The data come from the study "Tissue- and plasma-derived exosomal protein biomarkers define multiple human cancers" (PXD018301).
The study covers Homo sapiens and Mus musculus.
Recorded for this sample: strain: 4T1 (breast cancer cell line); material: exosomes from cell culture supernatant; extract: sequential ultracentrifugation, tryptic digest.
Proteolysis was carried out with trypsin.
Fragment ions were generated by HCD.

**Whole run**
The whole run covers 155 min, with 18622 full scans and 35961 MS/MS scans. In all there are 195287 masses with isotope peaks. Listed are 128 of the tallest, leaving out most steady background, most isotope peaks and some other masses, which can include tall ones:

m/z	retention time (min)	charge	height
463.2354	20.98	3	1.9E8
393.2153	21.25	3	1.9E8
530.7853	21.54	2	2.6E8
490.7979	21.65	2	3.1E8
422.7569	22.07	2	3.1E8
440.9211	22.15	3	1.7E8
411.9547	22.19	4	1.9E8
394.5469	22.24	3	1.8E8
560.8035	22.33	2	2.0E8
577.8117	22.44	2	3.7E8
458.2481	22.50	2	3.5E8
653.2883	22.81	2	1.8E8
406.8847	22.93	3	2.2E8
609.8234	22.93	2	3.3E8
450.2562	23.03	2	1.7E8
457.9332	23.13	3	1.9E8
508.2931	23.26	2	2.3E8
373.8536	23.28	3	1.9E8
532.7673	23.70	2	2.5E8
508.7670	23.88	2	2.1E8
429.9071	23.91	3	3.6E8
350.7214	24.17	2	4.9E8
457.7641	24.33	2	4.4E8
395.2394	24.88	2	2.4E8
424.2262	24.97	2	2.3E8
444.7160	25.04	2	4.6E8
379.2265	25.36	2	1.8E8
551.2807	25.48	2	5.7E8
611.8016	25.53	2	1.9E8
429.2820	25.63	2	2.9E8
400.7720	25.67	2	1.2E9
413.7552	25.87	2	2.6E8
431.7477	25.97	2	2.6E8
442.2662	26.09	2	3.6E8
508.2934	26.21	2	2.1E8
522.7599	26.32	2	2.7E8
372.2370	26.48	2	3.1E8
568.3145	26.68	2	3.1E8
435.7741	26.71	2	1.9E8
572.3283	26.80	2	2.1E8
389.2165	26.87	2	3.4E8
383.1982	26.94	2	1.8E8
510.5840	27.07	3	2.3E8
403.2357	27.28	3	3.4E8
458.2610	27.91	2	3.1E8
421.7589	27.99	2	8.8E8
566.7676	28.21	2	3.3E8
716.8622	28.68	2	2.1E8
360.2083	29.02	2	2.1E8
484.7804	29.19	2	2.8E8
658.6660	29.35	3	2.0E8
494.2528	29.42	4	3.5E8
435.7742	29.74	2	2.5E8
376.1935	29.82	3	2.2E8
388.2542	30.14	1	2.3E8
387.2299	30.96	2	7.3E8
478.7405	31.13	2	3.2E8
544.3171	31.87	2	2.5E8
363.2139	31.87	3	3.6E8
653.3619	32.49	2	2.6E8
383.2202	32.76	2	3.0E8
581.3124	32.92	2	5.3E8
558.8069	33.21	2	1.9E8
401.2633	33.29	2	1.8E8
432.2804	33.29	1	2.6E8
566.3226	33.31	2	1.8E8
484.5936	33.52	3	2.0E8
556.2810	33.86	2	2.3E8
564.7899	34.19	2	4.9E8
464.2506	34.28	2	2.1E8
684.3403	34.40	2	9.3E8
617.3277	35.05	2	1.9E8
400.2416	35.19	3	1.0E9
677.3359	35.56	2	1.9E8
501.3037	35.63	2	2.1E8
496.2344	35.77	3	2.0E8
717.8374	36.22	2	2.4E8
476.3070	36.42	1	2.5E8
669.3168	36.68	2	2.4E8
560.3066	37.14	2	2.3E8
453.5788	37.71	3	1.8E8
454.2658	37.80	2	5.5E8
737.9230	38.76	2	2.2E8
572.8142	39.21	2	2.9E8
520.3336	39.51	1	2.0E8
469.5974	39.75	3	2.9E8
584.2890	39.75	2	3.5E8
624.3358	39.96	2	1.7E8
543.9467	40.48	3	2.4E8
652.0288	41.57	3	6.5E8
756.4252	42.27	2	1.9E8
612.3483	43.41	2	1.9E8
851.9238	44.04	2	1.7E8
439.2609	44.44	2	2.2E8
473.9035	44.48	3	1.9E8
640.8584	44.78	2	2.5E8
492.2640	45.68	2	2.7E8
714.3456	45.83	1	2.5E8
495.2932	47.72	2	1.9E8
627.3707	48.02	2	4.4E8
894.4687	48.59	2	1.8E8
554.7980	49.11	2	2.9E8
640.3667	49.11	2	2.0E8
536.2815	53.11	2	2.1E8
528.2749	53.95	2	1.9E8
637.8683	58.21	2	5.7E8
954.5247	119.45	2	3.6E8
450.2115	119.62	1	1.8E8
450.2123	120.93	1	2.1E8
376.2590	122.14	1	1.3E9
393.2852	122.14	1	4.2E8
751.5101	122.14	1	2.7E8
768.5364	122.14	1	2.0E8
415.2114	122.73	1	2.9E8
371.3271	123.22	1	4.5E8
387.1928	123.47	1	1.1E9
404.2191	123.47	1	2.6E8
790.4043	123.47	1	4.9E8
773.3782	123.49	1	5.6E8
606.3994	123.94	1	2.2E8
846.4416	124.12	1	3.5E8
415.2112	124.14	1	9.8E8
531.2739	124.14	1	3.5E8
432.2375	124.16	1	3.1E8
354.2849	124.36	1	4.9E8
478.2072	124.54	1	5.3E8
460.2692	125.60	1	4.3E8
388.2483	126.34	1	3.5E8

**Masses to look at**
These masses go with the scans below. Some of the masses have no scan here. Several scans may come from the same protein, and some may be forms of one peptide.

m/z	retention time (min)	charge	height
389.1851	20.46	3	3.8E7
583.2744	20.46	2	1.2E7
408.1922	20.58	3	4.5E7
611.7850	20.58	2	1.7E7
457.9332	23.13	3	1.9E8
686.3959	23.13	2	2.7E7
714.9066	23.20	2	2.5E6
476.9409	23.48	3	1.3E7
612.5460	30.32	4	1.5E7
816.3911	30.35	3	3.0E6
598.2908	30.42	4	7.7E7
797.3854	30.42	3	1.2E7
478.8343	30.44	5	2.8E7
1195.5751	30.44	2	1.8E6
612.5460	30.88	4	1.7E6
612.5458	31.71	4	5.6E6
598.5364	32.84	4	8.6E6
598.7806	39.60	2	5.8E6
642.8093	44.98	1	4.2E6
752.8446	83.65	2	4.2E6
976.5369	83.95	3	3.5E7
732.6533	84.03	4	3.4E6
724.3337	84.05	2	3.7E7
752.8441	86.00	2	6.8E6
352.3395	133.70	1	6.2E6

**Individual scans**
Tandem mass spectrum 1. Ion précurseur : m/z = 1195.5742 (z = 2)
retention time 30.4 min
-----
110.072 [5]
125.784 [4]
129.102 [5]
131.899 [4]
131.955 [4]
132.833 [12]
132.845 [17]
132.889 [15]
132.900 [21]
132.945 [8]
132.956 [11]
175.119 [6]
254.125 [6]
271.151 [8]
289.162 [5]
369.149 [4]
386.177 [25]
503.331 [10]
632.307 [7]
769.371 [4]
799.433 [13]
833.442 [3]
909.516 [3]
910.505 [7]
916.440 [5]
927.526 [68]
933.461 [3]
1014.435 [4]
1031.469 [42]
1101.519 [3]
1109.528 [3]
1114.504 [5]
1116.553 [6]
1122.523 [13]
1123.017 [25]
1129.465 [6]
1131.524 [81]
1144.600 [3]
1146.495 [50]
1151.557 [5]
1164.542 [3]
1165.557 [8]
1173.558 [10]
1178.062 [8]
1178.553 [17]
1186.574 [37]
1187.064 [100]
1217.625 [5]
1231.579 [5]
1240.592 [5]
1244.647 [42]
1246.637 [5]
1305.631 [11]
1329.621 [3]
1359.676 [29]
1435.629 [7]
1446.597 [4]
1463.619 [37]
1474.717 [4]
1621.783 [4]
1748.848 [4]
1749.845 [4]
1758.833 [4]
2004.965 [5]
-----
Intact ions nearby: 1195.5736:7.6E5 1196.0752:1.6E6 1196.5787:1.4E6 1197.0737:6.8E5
Assigned peaks:
- y4, 503.331
- y8, 927.526
- y11, 1244.647
- y12, 1359.676
- y13, 1474.717
- y14, 1621.783
- y15, 1758.833
- y17, 2004.965
- b2, 271.151
- b3, 386.177
- b5, 632.307
- b6, 769.371
- b7, 916.440
- b8, 1031.469
- b9, 1146.495
- b12, 1463.619
- b19^2, 1122.523
- y1-18, 129.102
- y8-18, 909.516
- y8-17, 910.505
- b2-17, 254.125
- b3-17, 369.149
- b8-17, 1014.435
- b9-17, 1129.465
- b12-17, 1446.597
- a12, 1435.629
- precursor-18^2, 1186.574
- precursor-17^2, 1187.064
- imm H, 110.072
- b19^2 M+1, 1123.017
Candidates, best first:
#1 NRDFVHFDDTSEPPTETVRK (0.99)
Source protein: Alpha-2-macroglobulin (A2M, Q7SIH1, Bos taurus), a common contaminant

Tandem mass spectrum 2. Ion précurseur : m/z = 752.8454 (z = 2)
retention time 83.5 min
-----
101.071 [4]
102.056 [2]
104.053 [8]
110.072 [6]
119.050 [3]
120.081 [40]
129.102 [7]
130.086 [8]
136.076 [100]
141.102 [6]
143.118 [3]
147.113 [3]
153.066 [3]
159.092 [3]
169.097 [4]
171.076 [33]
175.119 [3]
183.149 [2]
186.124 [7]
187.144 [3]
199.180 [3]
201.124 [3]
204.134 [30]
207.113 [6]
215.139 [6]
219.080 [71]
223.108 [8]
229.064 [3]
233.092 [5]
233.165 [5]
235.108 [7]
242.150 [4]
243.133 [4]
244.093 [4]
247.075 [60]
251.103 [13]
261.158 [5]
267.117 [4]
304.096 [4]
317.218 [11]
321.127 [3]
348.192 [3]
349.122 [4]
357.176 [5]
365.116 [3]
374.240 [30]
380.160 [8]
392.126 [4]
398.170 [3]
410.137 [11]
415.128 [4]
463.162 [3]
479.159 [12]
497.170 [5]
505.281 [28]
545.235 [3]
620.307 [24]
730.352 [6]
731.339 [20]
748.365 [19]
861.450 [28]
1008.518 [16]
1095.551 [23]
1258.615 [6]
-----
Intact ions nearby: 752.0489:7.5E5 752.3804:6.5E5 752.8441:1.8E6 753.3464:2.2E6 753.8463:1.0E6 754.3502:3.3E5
Assigned peaks:
- y1, 204.134
- y2, 317.218
- y3, 374.240
- y4, 505.281
- y5, 620.307
- y6, 748.365
- y7, 861.450
- y8, 1008.518
- y9, 1095.551
- y10, 1258.615
- b2, 247.075
- b3, 410.137
- b4, 497.170
- y1-18, 186.124
- y6-18, 730.352
- y6-17, 731.339
- b2-18, 229.064
- b3-18, 392.126
- b4-18, 479.159
- a2, 219.080
- internal SF-28, 207.113
- internal YS-28, 223.108
- internal YS-18, 233.092
- internal FL-28, 233.165
- internal SF, 235.108
- internal LQ, 242.150
- internal QD, 244.093
- internal YS, 251.103
- internal FL, 261.158
- internal DMG, 304.096
- internal SFL, 348.192
- internal LQD, 357.176
- internal YSF-18, 380.160
- internal YSF, 398.170
- imm Q, 101.071
- imm M, 104.053
- imm F, 120.081
- imm Y, 136.076
Candidates, best first:
#1 DMYSFLQDMGLK(cam) (0.40)
#2 DMYSFLQDM(cam)GLK (0.20)
Source protein: Alpha-2-macroglobulin (A2M, Q7SIH1, Bos taurus), a common contaminant, if the peptide is right

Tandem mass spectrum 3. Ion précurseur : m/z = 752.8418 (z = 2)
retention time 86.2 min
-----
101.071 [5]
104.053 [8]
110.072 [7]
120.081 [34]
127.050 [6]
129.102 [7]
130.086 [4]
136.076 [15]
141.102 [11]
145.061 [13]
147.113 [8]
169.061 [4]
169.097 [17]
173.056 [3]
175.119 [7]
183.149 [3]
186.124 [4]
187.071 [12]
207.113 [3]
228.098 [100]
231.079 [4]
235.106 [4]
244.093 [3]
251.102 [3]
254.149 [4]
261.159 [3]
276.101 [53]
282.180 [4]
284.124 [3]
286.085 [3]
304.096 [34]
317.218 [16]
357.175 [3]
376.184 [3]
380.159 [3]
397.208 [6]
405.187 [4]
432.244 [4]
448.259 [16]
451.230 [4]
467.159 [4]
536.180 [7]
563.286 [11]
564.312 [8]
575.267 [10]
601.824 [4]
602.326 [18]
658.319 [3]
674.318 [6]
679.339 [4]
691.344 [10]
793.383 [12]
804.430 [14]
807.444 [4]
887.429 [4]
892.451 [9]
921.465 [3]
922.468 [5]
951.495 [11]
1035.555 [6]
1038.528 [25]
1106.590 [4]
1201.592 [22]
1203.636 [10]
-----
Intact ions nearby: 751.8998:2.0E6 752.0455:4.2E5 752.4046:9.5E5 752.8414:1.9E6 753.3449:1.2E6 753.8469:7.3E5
Assigned peaks:
- y1, 147.113
- y3, 317.218
- y4, 448.259
- y5, 563.286
- y6, 691.344
- y7, 804.430
- y8, 951.495
- y9, 1038.528
- y10, 1201.592
- b1, 173.056
- b2, 304.096
- b3, 467.159
- y1-18, 129.102
- y1-17, 130.086
- y6-17, 674.318
- b2-18, 286.085
- b4-18, 536.180
- a1, 145.061
- a2, 276.101
- internal SF-28, 207.113
- internal SF, 235.106
- internal QD, 244.093
- internal YS, 251.102
- internal FL, 261.159
- internal LQD, 357.175
- imm Q, 101.071
- imm M, 104.053
- imm F, 120.081
- imm Y, 136.076
Candidates, best first:
#1 (cam)-DMYSFLQDMGLK (0.45)
#2 D(cam)MYSFLQDMGLK (0.30)
#3 DM(cam)YSFLQDMGLK (0.10)
Source protein: Alpha-2-macroglobulin (A2M, Q7SIH1, Bos taurus), a common contaminant

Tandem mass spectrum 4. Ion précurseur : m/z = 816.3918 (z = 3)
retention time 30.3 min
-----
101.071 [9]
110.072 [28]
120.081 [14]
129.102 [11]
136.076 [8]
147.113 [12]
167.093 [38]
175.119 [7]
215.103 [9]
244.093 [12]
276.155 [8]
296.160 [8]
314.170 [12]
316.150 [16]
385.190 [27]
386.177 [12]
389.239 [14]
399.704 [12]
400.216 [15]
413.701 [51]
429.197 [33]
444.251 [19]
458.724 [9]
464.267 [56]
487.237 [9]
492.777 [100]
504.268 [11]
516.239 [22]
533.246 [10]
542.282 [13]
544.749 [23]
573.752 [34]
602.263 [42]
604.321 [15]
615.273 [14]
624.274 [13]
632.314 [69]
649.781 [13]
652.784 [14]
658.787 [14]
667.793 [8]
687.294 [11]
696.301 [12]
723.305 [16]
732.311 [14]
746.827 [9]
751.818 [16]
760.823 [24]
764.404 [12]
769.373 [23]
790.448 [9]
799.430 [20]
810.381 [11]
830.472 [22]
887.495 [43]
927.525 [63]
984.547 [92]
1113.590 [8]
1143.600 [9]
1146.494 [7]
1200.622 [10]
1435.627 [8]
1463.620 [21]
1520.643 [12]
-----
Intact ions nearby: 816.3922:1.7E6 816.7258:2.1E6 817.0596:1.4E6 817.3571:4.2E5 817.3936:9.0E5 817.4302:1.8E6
Against scan 1, the neutral mass is about 57.02 Da heavier. Recurring here: scan 1's b3, b5, b6, b9 and b12. Moved by the same mass: that scan's y8 to 984.547.
Assigned peaks:
- y1, 147.113
- y6, 790.448
- y7, 887.495
- y7^2, 444.251
- y8, 984.547
- y8^2, 492.777
- y9, 1113.590
- y10, 1200.622
- b3, 386.177
- b4, 533.246
- b5, 632.314
- b6, 769.373
- b6^2, 385.190
- b7^2, 458.724
- b8^2, 516.239
- b9, 1146.494
- b9^2, 573.752
- b10^2, 624.274
- b11^2, 667.793
- b12, 1463.620
- b12^2, 732.311
- y1-18, 129.102
- b10-18^2, 615.273
- b11-18^2, 658.787
- b12-18^2, 723.305
- a5, 604.321
- a12, 1435.627
- precursor-18^3, 810.381
- internal PPT, 296.160
- imm H, 110.072
- imm F, 120.081
Candidates, best first:
#1 NRDFVHFDDTSEPPTE(cam)TVRK (0.65)
Source protein: Alpha-2-macroglobulin (A2M, Q7SIH1, Bos taurus), a common contaminant, if the peptide is right

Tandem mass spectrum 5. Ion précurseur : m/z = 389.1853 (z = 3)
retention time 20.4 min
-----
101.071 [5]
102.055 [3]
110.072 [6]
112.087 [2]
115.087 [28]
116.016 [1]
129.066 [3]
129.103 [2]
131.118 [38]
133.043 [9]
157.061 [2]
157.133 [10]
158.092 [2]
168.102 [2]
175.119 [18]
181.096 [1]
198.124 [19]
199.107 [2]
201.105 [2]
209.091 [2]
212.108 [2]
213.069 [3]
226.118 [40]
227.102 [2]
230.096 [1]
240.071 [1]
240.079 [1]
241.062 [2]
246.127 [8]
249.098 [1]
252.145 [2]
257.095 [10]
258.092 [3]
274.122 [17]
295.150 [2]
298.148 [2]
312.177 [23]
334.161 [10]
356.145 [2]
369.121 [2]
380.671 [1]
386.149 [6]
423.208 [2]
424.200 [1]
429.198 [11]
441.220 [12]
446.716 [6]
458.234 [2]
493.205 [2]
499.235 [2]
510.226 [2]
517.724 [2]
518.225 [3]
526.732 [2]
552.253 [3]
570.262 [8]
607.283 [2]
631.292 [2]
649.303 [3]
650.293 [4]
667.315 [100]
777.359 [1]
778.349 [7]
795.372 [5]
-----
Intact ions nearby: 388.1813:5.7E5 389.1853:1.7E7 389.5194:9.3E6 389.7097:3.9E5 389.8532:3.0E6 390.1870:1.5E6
Assigned peaks:
- y1, 175.119
- y2, 312.177
- y3, 441.220
- y4, 570.262
- y5, 667.315
- y5^2, 334.161
- y6, 795.372
- y7^2, 446.716
- y7^3, 298.148
- y8^2, 526.732
- b2, 274.122
- b4, 499.235
- y1-17, 158.092
- y2-17, 295.150
- y3-18, 423.208
- y3-18^2, 212.108
- y4-18, 552.253
- y5-18, 649.303
- y5-17, 650.293
- y6-18, 777.359
- y6-17, 778.349
- y8-18^2, 517.724
- a2, 246.127
- internal PQ-28, 198.124
- internal PE-28, 199.107
- internal PE-18, 209.091
- internal PQ, 226.118
- internal PE, 227.102
- internal C(cam)P-28, 230.096
- internal C(cam)P, 258.092
- internal PEE, 356.145
- internal C(cam)PQ, 386.149
- internal PEEH, 493.205
- imm Q, 101.071
- imm E, 102.055
- imm H, 110.072
- imm R-17, 112.087
- imm C(cam), 133.043
Candidates, best first:
#1 IC(cam)PQPEEHR (0.99)
Source protein: Alpha-2-macroglobulin (A2M, Q7SIH1, Bos taurus), a common contaminant

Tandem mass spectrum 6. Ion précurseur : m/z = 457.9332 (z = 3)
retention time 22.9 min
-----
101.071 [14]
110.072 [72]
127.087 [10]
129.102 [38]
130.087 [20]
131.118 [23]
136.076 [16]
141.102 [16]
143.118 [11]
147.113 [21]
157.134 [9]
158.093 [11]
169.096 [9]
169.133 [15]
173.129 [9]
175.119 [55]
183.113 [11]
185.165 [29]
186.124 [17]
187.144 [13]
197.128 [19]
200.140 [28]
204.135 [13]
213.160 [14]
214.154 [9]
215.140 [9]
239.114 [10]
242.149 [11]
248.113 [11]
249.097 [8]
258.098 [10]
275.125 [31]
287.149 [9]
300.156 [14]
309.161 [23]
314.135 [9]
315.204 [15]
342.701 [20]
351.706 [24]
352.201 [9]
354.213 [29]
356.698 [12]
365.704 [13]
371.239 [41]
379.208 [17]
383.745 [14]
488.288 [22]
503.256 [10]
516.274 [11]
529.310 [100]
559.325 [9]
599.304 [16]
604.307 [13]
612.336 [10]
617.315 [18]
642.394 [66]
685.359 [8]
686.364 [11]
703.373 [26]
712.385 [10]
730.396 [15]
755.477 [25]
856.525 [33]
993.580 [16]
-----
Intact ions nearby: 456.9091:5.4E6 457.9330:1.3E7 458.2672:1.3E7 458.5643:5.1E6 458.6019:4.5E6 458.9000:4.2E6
Assigned peaks:
- y1, 175.119
- y3, 371.239
- y3^2, 186.124
- y5, 529.310
- y6, 642.394
- y7, 755.477
- y8, 856.525
- y9, 993.580
- b2, 242.149
- b3, 379.208
- b5, 617.315
- b5^2, 309.161
- b6, 730.396
- b6^2, 365.704
- y1-17, 158.093
- y3-17, 354.213
- y9-18^2, 488.288
- b5-18, 599.304
- b5-18^2, 300.156
- b6-18, 712.385
- b6-18^2, 356.698
- a2, 214.154
- internal PV-28, 169.133
- internal TL-28, 187.144
- internal PV, 197.128
- internal TL, 215.140
- internal HT, 239.114
- internal HH, 275.125
- internal HTL, 352.201
- imm Q, 101.071
- imm H, 110.072
Candidates, best first:
#1 IQHHTLLASPVR (0.99)
Source protein: Alpha-2-macroglobulin (A2M, Q7SIH1, Bos taurus), a common contaminant

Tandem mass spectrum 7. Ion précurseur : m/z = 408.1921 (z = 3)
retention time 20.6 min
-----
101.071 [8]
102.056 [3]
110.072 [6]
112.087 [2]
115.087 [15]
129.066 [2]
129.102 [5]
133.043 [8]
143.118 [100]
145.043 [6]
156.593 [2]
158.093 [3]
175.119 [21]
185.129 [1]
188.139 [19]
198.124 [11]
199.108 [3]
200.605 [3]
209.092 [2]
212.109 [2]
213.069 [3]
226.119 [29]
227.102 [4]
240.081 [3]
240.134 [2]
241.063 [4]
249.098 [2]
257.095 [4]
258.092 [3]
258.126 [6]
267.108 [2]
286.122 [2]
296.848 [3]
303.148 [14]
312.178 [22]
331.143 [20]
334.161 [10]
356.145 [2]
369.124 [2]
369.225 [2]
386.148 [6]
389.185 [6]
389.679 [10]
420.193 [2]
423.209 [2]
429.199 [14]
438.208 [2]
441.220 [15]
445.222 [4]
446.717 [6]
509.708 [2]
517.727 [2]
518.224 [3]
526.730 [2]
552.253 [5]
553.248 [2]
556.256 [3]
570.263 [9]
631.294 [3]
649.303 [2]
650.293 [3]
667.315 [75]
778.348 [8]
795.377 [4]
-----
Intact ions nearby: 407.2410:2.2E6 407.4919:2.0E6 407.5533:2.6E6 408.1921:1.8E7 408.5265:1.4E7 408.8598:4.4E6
Compared with scan 5, the neutral mass is about 57.02 Da heavier. Shared peaks include that scan's y2, y3, y4, y5, y5^2, y6, y7^2 and y8^2. Shifted by that mass: scan 5's b2 to 331.143, b4 to 556.256.
Assigned peaks:
- y1, 175.119
- y2, 312.178
- y2^2, 156.593
- y3, 441.220
- y4, 570.263
- y5, 667.315
- y5^2, 334.161
- y6, 795.377
- y7^2, 446.717
- y8^2, 526.730
- b2, 331.143
- b4, 556.256
- y1-17, 158.093
- y3-18, 423.209
- y3-18^2, 212.109
- y4-18, 552.253
- y5-18, 649.303
- y5-17, 650.293
- y6-17, 778.348
- y6-18^2, 389.185
- y6-17^2, 389.679
- y7-17^2, 438.208
- y8-18^2, 517.727
- y8-17^2, 518.224
- a1, 143.118
- a2, 303.148
- internal PQ-28, 198.124
- internal PE-28, 199.108
- internal PE-18, 209.092
- internal PQ, 226.119
- internal PE, 227.102
- internal EH-18, 249.098
- internal C(cam)P, 258.092
- internal EH, 267.108
- internal PEE, 356.145
- internal C(cam)PQ, 386.148
- imm Q, 101.071
- imm E, 102.056
- imm H, 110.072
- imm R-17, 112.087
- imm C(cam), 133.043
Candidates, best first:
#1 (cam)-IC(cam)PQPEEHR (0.90)
Source protein: Alpha-2-macroglobulin (A2M, Q7SIH1, Bos taurus), a common contaminant

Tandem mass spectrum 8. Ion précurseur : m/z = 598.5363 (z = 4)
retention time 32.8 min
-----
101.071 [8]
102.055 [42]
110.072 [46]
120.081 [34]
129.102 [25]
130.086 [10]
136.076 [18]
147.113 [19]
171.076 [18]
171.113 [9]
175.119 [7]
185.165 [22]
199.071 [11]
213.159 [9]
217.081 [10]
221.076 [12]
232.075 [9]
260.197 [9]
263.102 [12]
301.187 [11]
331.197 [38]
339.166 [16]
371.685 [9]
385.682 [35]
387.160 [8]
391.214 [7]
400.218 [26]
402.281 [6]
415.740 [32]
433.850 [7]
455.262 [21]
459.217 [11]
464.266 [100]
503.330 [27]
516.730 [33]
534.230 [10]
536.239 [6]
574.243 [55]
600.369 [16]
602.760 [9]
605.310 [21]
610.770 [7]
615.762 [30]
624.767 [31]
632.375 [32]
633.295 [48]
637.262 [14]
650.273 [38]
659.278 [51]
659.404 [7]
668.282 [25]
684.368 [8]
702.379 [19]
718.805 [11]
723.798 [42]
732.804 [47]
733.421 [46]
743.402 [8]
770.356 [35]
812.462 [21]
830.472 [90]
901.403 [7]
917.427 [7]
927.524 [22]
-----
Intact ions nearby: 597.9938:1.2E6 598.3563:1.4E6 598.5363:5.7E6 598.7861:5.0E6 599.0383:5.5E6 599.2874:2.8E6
Against scan 1, this peptide measures about 0.98 Da heavier. Shared peaks include scan 1's y4 and y8. Shifted by that mass: scan 1's b3 to 387.160, b5 to 633.295, b6 to 770.356, b7 to 917.427.
Assigned peaks:
- y1, 147.113
- y3, 402.281
- y4, 503.330
- y5, 632.375
- y6, 733.421
- y7, 830.472
- y7^2, 415.740
- y8, 927.524
- y8^2, 464.266
- b3, 387.160
- b4, 534.230
- b5, 633.295
- b6, 770.356
- b6^2, 385.682
- b7, 917.427
- b7^2, 459.217
- b8^2, 516.730
- b9^2, 574.243
- b10^2, 624.767
- b11^2, 668.282
- b12^2, 732.804
- y1-18, 129.102
- y1-17, 130.086
- y7-18, 812.462
- y8-18^2, 455.262
- b10-18^2, 615.762
- b11-18^2, 659.278
- b12-18^2, 723.798
- internal DT-18, 199.071
- internal DT, 217.081
- internal DF, 263.102
- internal PTETVR, 684.368
- imm E, 102.055
- imm H, 110.072
- imm F, 120.081
Candidates, best first:
#1 N(deam)RDFVHFDDTSEPPTETVRK (0.98)
Source protein: Alpha-2-macroglobulin (A2M, Q7SIH1, Bos taurus), a common contaminant

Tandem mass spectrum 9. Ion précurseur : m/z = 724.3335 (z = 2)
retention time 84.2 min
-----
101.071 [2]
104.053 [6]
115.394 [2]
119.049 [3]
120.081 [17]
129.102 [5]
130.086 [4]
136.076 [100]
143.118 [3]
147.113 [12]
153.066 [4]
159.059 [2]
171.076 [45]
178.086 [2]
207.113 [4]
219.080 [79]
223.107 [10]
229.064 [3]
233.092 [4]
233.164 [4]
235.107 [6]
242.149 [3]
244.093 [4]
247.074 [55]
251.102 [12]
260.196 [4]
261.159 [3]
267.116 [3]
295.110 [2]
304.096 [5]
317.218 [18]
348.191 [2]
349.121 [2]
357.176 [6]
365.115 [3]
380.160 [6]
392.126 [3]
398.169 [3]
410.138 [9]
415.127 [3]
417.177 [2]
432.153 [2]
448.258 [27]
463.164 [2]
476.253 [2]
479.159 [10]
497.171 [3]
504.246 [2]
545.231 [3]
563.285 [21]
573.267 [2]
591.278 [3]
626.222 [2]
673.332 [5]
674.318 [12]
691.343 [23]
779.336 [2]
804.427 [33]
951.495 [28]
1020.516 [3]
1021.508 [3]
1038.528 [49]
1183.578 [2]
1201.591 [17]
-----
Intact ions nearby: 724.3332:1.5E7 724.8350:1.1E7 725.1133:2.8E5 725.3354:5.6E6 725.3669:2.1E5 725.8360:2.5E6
Assigned peaks:
- y1, 147.113
- y2, 260.196
- y3, 317.218
- y4, 448.258
- y5, 563.285
- y6, 691.343
- y7, 804.427
- y8, 951.495
- y8^2, 476.253
- y9, 1038.528
- y10, 1201.591
- b2, 247.074
- b3, 410.138
- b4, 497.171
- y1-18, 129.102
- y1-17, 130.086
- y6-18, 673.332
- y6-17, 674.318
- y9-18, 1020.516
- y9-17, 1021.508
- y10-18, 1183.578
- b2-18, 229.064
- b3-18, 392.126
- b4-18, 479.159
- b5-18, 626.222
- a2, 219.080
- internal SF-28, 207.113
- internal YS-28, 223.107
- internal YS-18, 233.092
- internal FL-28, 233.164
- internal SF, 235.107
- internal LQ, 242.149
- internal QD, 244.093
- internal YS, 251.102
- internal FL, 261.159
- internal MY-28, 267.116
- internal MY, 295.110
- internal DMG, 304.096
- internal SFL, 348.191
- internal LQD, 357.176
- internal YSF-18, 380.160
- internal YSF, 398.169
- internal DMGL, 417.177
- internal QDMG, 432.153
- internal FLQD, 504.246
- imm Q, 101.071
- imm M, 104.053
- imm F, 120.081
- imm Y, 136.076
Candidates, best first:
#1 DMYSFLQDMGLK (0.99)
Source protein: Alpha-2-macroglobulin (A2M, Q7SIH1, Bos taurus), a common contaminant

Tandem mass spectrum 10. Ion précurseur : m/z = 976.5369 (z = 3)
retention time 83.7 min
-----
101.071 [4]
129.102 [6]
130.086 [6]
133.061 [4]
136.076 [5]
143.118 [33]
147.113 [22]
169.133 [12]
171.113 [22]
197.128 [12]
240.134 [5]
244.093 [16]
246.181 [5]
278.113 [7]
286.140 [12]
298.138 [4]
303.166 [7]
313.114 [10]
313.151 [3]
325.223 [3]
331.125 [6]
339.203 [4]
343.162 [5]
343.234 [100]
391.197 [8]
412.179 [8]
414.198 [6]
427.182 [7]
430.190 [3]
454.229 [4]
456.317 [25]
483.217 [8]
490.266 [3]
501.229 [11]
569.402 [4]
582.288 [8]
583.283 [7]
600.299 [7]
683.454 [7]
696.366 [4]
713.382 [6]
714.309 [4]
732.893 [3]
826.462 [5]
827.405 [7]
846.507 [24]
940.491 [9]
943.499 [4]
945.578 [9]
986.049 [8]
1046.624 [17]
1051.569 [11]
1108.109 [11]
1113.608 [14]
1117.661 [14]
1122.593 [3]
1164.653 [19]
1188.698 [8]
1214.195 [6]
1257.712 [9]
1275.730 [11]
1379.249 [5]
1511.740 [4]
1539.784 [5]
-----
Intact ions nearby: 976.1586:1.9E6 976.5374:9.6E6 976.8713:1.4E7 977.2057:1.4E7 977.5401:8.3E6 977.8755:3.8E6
Assigned peaks:
- y1, 147.113
- y2, 246.181
- y3, 343.234
- y4, 456.317
- y5, 569.402
- y7, 846.507
- y8, 945.578
- y9, 1046.624
- y10, 1117.661
- y11, 1188.698
- y12, 1275.730
- y18^2, 986.049
- y19^2, 1051.569
- y20^2, 1108.109
- y21^2, 1164.653
- y22^2, 1214.195
- y23^2, 1257.712
- y25^2, 1379.249
- b2, 171.113
- b3, 286.140
- b4, 414.198
- b5, 501.229
- b6, 600.299
- b7, 713.382
- b8, 826.462
- b10, 1113.608
- b14, 1539.784
- y1-18, 129.102
- y1-17, 130.086
- y3-18, 325.223
- b5-18, 483.217
- b6-18, 582.288
- a2, 143.118
- internal PV-28, 169.133
- internal PV, 197.128
- internal DQ, 244.093
- internal YN, 278.113
- internal PEA, 298.138
- internal DQS-18, 313.114
- internal DQS, 331.125
- internal VDQ, 343.162
- internal YNL, 391.197
- internal PEAE, 427.182
- internal VDQS, 430.190
- internal VYNL, 490.266
- imm Q, 101.071
- imm Y, 136.076
Candidates, best first:
#1 AVDQSVLLMRPEAELSAATVYNLLPVK (0.99)
Source protein: Alpha-2-macroglobulin (A2M, Q7SIH1, Bos taurus), a common contaminant

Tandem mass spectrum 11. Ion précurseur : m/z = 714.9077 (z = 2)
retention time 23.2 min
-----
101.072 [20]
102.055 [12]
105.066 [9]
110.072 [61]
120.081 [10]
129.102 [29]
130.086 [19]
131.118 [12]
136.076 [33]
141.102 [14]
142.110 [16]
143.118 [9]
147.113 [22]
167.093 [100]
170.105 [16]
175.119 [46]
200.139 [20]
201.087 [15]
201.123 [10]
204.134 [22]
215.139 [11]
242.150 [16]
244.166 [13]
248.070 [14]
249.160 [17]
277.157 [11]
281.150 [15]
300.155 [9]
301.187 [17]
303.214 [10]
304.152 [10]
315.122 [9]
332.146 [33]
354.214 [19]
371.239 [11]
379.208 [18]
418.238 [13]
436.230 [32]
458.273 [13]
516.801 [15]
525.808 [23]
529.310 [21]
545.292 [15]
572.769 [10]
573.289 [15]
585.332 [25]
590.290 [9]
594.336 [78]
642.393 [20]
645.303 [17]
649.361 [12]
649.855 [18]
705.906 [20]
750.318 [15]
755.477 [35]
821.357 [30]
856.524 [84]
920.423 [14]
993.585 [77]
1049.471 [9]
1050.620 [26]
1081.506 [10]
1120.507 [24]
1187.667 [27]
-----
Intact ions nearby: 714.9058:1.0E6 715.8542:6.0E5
Assigned peaks:
- y1, 175.119
- y3, 371.239
- y4, 458.273
- y5, 529.310
- y6, 642.393
- y7, 755.477
- y8, 856.524
- y9, 993.585
- y10, 1187.667
- y10^2, 594.336
- b2, 242.150
- b3, 436.230
- b4, 573.289
- y3-17, 354.214
- y10-18^2, 585.332
- y11-18^2, 649.361
- y11-17^2, 649.855
- a4, 545.292
- precursor-18^2, 705.906
- internal TL, 215.139
- internal H(cam)H-28, 304.152
- internal H(cam)H, 332.146
- imm Q, 101.072
- imm H, 110.072
Candidates, best first:
#1 IQH(cam)HTLLASPVR (0.40)
#2 IQHH(cam)TLLASPVR (0.30)
Source protein: Alpha-2-macroglobulin (A2M, Q7SIH1, Bos taurus), a common contaminant, if the peptide is right

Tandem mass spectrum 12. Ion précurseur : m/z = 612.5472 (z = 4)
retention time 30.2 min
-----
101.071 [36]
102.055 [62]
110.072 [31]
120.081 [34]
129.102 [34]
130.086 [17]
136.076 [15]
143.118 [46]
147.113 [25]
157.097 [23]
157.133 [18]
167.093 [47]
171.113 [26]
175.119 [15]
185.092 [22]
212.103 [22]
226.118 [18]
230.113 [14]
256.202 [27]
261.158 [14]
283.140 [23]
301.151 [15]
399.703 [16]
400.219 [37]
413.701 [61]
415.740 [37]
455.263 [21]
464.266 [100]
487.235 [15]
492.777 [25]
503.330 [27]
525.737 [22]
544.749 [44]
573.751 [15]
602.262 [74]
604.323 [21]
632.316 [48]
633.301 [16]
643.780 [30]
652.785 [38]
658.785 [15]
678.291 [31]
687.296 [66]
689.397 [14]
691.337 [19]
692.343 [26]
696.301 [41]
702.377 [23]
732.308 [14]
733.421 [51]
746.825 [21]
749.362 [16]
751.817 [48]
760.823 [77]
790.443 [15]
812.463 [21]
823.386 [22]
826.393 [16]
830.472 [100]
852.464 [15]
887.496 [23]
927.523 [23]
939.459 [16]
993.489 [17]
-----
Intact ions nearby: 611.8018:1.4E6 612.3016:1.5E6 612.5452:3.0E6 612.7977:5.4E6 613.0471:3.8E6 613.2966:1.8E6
Against scan 1, the neutral mass is about 57.03 Da heavier. Shared peaks include that scan's b5, y4 and y8. Moved by the same mass: that scan's b6 to 826.393.
Assigned peaks:
- y1, 147.113
- y4, 503.330
- y6, 733.421
- y7, 830.472
- y7^2, 415.740
- y8, 927.523
- y8^2, 464.266
- b5, 632.316
- b6, 826.393
- b6^2, 413.701
- b7^2, 487.235
- b8^2, 544.749
- b9^2, 602.262
- b10^2, 652.785
- b11^2, 696.301
- b12^2, 760.823
- y1-18, 129.102
- y1-17, 130.086
- y7-18, 812.463
- y8-18^2, 455.263
- b10-18^2, 643.780
- b11-18^2, 687.296
- b12-18^2, 751.817
- a5, 604.323
- imm E, 102.055
- imm H, 110.072
- imm F, 120.081
Candidates, best first:
#1 NRDFVH(cam)FDDTSEPPTETVRK (0.80)
#2 (cam)-NRDFVHFDDTSEPPTETVRK (0.10)
Source protein: Alpha-2-macroglobulin (A2M, Q7SIH1, Bos taurus), a common contaminant

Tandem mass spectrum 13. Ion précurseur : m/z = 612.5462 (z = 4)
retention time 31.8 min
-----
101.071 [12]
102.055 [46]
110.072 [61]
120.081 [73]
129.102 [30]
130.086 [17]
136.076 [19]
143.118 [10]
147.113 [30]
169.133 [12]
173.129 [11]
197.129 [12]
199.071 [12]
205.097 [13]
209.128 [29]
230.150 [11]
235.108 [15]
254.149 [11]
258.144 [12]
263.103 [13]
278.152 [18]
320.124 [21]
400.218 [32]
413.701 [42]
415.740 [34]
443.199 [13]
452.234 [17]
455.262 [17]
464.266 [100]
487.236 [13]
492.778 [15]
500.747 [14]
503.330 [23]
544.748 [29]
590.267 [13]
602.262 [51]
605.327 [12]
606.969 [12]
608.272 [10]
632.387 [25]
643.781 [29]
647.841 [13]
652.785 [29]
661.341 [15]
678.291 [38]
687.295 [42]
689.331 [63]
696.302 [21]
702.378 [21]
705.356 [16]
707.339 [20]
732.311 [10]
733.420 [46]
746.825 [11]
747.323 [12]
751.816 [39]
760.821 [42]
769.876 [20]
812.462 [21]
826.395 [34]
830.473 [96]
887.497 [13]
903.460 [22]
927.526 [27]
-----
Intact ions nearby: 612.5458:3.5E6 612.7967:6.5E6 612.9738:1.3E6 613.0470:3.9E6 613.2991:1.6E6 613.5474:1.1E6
Against scan 1, the neutral mass is about 57.02 Da heavier. Recurring here: scan 1's y4 and y8. Shifted by that mass: that scan's b3 to 443.199, b5 to 689.331, b6 to 826.395.
Assigned peaks:
- y1, 147.113
- y4, 503.330
- y6, 733.420
- y7, 830.473
- y7^2, 415.740
- y8, 927.526
- y8^2, 464.266
- y18^3, 707.339
- b3, 443.199
- b4, 590.267
- b5, 689.331
- b6, 826.395
- b6^2, 413.701
- b7^2, 487.236
- b8^2, 544.748
- b9^2, 602.262
- b10^2, 652.785
- b11^2, 696.302
- b12^2, 760.821
- y1-18, 129.102
- y1-17, 130.086
- y7-18, 812.462
- y8-18^2, 455.262
- b10-18^2, 643.781
- b11-18^2, 687.295
- b12-18^2, 751.816
- a5, 661.341
- internal DF-28, 235.108
- internal DF, 263.103
- imm E, 102.055
- imm H, 110.072
- imm F, 120.081
Candidates, best first:
#1 (cam)-NRDFVHFDDTSEPPTETVRK (0.70)
Source protein: Alpha-2-macroglobulin (A2M, Q7SIH1, Bos taurus), a common contaminant, if the peptide is right

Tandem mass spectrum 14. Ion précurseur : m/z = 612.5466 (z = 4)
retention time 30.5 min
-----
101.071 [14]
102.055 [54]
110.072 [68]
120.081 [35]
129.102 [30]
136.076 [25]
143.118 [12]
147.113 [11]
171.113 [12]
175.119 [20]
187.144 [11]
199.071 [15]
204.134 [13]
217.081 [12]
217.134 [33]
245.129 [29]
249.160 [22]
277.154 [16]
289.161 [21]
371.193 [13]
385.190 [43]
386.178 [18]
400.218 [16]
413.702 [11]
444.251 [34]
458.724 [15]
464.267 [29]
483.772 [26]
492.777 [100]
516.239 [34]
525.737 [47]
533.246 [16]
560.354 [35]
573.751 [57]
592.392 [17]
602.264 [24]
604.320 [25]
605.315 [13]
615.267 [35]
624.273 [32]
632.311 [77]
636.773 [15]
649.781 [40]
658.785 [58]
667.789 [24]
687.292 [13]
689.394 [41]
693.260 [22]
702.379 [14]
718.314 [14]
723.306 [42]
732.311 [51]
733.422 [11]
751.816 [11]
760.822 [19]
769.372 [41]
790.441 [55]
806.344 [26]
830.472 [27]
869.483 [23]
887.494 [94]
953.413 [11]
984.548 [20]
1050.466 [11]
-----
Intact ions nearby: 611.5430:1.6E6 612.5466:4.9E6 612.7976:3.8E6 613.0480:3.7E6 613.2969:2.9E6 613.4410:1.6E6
Assigned peaks:
- y1, 147.113
- y5, 689.394
- y6, 790.441
- y7, 887.494
- y7^2, 444.251
- y8, 984.548
- y8^2, 492.777
- b3, 386.178
- b4, 533.246
- b5, 632.311
- b6, 769.372
- b6^2, 385.190
- b7^2, 458.724
- b8^2, 516.239
- b9^2, 573.751
- b10^2, 624.273
- b11^2, 667.789
- b12^2, 732.311
- y1-18, 129.102
- y7-18, 869.483
- y8-18^2, 483.772
- b10-18^2, 615.267
- b11-18^2, 658.785
- b12-18^2, 723.306
- a5, 604.320
- internal DT-18, 199.071
- internal DT, 217.081
- imm E, 102.055
- imm H, 110.072
- imm F, 120.081
Candidates, best first:
#1 NRDFVHFDDTSEPPTE(cam)TVRK (0.30)
#2 NRDFVHFDDTSEPPTETVRK(cam) (0.20)
Source protein: Alpha-2-macroglobulin (A2M, Q7SIH1, Bos taurus), a common contaminant, if the peptide is right

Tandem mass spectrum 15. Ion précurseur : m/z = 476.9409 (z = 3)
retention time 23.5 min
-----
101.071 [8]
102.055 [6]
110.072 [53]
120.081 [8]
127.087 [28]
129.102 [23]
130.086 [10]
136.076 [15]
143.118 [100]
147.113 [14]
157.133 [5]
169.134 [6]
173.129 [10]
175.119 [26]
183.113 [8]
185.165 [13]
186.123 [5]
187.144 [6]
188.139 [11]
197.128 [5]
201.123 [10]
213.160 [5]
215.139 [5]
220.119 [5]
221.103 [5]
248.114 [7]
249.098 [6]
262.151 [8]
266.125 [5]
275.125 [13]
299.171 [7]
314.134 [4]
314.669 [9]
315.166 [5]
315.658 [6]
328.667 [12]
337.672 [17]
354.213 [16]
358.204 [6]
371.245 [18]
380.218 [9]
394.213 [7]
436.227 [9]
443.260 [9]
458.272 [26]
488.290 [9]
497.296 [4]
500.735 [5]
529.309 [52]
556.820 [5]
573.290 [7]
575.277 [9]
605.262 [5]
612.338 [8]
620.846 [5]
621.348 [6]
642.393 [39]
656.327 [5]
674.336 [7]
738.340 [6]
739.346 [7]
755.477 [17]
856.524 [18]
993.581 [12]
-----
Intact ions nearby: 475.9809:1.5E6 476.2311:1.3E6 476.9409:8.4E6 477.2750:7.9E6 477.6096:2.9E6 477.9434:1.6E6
Compared with scan 6, this peptide measures about 57.02 Da heavier. The peaks in common include that scan's y1, y3^2, y5, y6, y7, y8 and y9. Shifted by that mass, divided by the ion's charge: that scan's b2 to 299.171, b3 to 436.227, b5 to 674.336, b5^2 to 337.672, b6^2 to 394.213.
Assigned peaks:
- y1, 175.119
- y3^2, 186.123
- y4, 458.272
- y5, 529.309
- y6, 642.393
- y7, 755.477
- y8, 856.524
- y9, 993.581
- y9^2, 497.296
- b2, 299.171
- b3, 436.227
- b4, 573.290
- b5, 674.336
- b5^2, 337.672
- b6^2, 394.213
- y3-17, 354.213
- y9-18^2, 488.290
- y10-18^2, 556.820
- y11-18^2, 620.846
- b5-18, 656.327
- b5-18^2, 328.667
- a1, 143.118
- internal PV-28, 169.134
- internal TL-28, 187.144
- internal PV, 197.128
- internal TL, 215.139
- internal QH, 266.125
- internal HH, 275.125
- imm Q, 101.071
- imm H, 110.072
- y11-18^2 M+1, 621.348
Candidates, best first:
#1 (cam)-IQHHTLLASPVR (0.70)
Source protein: Alpha-2-macroglobulin (A2M, Q7SIH1, Bos taurus), a common contaminant, if the peptide is right

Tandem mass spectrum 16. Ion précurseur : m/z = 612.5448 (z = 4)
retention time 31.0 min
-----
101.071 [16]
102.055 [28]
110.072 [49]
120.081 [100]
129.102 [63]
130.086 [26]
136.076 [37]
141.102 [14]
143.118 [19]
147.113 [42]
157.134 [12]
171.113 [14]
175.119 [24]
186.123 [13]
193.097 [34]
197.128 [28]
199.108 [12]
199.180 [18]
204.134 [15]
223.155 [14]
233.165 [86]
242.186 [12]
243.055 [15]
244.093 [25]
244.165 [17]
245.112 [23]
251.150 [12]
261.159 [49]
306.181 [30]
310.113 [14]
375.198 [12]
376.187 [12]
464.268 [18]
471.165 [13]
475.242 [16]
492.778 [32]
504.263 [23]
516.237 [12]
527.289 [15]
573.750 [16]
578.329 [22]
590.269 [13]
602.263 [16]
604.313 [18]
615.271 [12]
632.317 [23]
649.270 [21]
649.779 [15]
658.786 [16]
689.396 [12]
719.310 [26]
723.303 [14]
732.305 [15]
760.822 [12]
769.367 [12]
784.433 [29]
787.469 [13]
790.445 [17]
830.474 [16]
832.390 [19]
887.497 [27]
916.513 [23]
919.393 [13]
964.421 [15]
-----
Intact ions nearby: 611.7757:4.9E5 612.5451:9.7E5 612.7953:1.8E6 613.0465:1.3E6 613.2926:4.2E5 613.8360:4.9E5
Assigned peaks:
- y1, 147.113
- y5, 689.396
- y6, 790.445
- y7, 887.497
- y8^2, 492.778
- b5, 632.317
- b6, 769.367
- b8^2, 516.237
- b9^2, 573.750
- b12^2, 732.305
- y1-18, 129.102
- y1-17, 130.086
- b6-18^2, 376.187
- b10-18^2, 615.271
- b11-18^2, 658.786
- b12-18^2, 723.303
- b16-17^2, 964.421
- imm E, 102.055
- imm H, 110.072
- imm F, 120.081
Candidates, best first:
#1 NRDFVHFDDTSEPPTE(cam)TVRK (0.35)
Source protein: Alpha-2-macroglobulin (A2M, Q7SIH1, Bos taurus), a common contaminant, if the peptide is right

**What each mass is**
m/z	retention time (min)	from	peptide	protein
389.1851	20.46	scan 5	IC(cam)PQPEEHR	A2M of Bos taurus, a contaminant
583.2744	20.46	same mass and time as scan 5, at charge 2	IC(cam)PQPEEHR	A2M of Bos taurus, a contaminant
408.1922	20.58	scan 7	(cam)-IC(cam)PQPEEHR	A2M of Bos taurus, a contaminant
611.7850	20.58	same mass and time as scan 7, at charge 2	(cam)-IC(cam)PQPEEHR	A2M of Bos taurus, a contaminant
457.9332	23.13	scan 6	IQHHTLLASPVR	A2M of Bos taurus, a contaminant
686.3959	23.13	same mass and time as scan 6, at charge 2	IQHHTLLASPVR	A2M of Bos taurus, a contaminant
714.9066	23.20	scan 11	IQH(cam)HTLLASPVR (only a guess)	A2M of Bos taurus, a contaminant, if the peptide is right
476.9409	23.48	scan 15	(cam)-IQHHTLLASPVR (uncertain)	A2M of Bos taurus, a contaminant, if the peptide is right
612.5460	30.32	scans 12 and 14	NRDFVH(cam)FDDTSEPPTETVRK (site uncertain)	A2M of Bos taurus, a contaminant
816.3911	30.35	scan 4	NRDFVHFDDTSEPPTE(cam)TVRK (uncertain)	A2M of Bos taurus, a contaminant, if the peptide is right
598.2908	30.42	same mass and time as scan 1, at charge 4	NRDFVHFDDTSEPPTETVRK	A2M of Bos taurus, a contaminant
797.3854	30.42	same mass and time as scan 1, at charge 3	NRDFVHFDDTSEPPTETVRK	A2M of Bos taurus, a contaminant
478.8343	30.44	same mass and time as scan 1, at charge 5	NRDFVHFDDTSEPPTETVRK	A2M of Bos taurus, a contaminant
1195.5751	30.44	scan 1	NRDFVHFDDTSEPPTETVRK	A2M of Bos taurus, a contaminant
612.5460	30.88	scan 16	NRDFVHFDDTSEPPTE(cam)TVRK (only a guess)	A2M of Bos taurus, a contaminant, if the peptide is right
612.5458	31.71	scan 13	(cam)-NRDFVHFDDTSEPPTETVRK (uncertain)	A2M of Bos taurus, a contaminant, if the peptide is right
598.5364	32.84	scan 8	N(deam)RDFVHFDDTSEPPTETVRK	A2M of Bos taurus, a contaminant
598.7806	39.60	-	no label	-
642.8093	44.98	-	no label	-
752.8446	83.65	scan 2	DMYSFLQDMGLK(cam) (only a guess)	A2M of Bos taurus, a contaminant, if the peptide is right
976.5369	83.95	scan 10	AVDQSVLLMRPEAELSAATVYNLLPVK	A2M of Bos taurus, a contaminant
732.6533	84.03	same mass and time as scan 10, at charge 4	AVDQSVLLMRPEAELSAATVYNLLPVK	A2M of Bos taurus, a contaminant
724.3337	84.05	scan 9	DMYSFLQDMGLK	A2M of Bos taurus, a contaminant
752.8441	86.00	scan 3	(cam)-DMYSFLQDMGLK (site uncertain)	A2M of Bos taurus, a contaminant
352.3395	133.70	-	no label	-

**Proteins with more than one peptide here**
- Scans 1, 3, 5, 6, 7, 8, 9, 10 and 12: 5 peptides of Alpha-2-macroglobulin (A2M, Q7SIH1, Bos taurus), a common contaminant. These scans cover residues 599-625, 667-678, 690-710 and 716-735 of its 1510 residues. Scans 2, 4, 11, 13, 14, 15 and 16 may belong here too.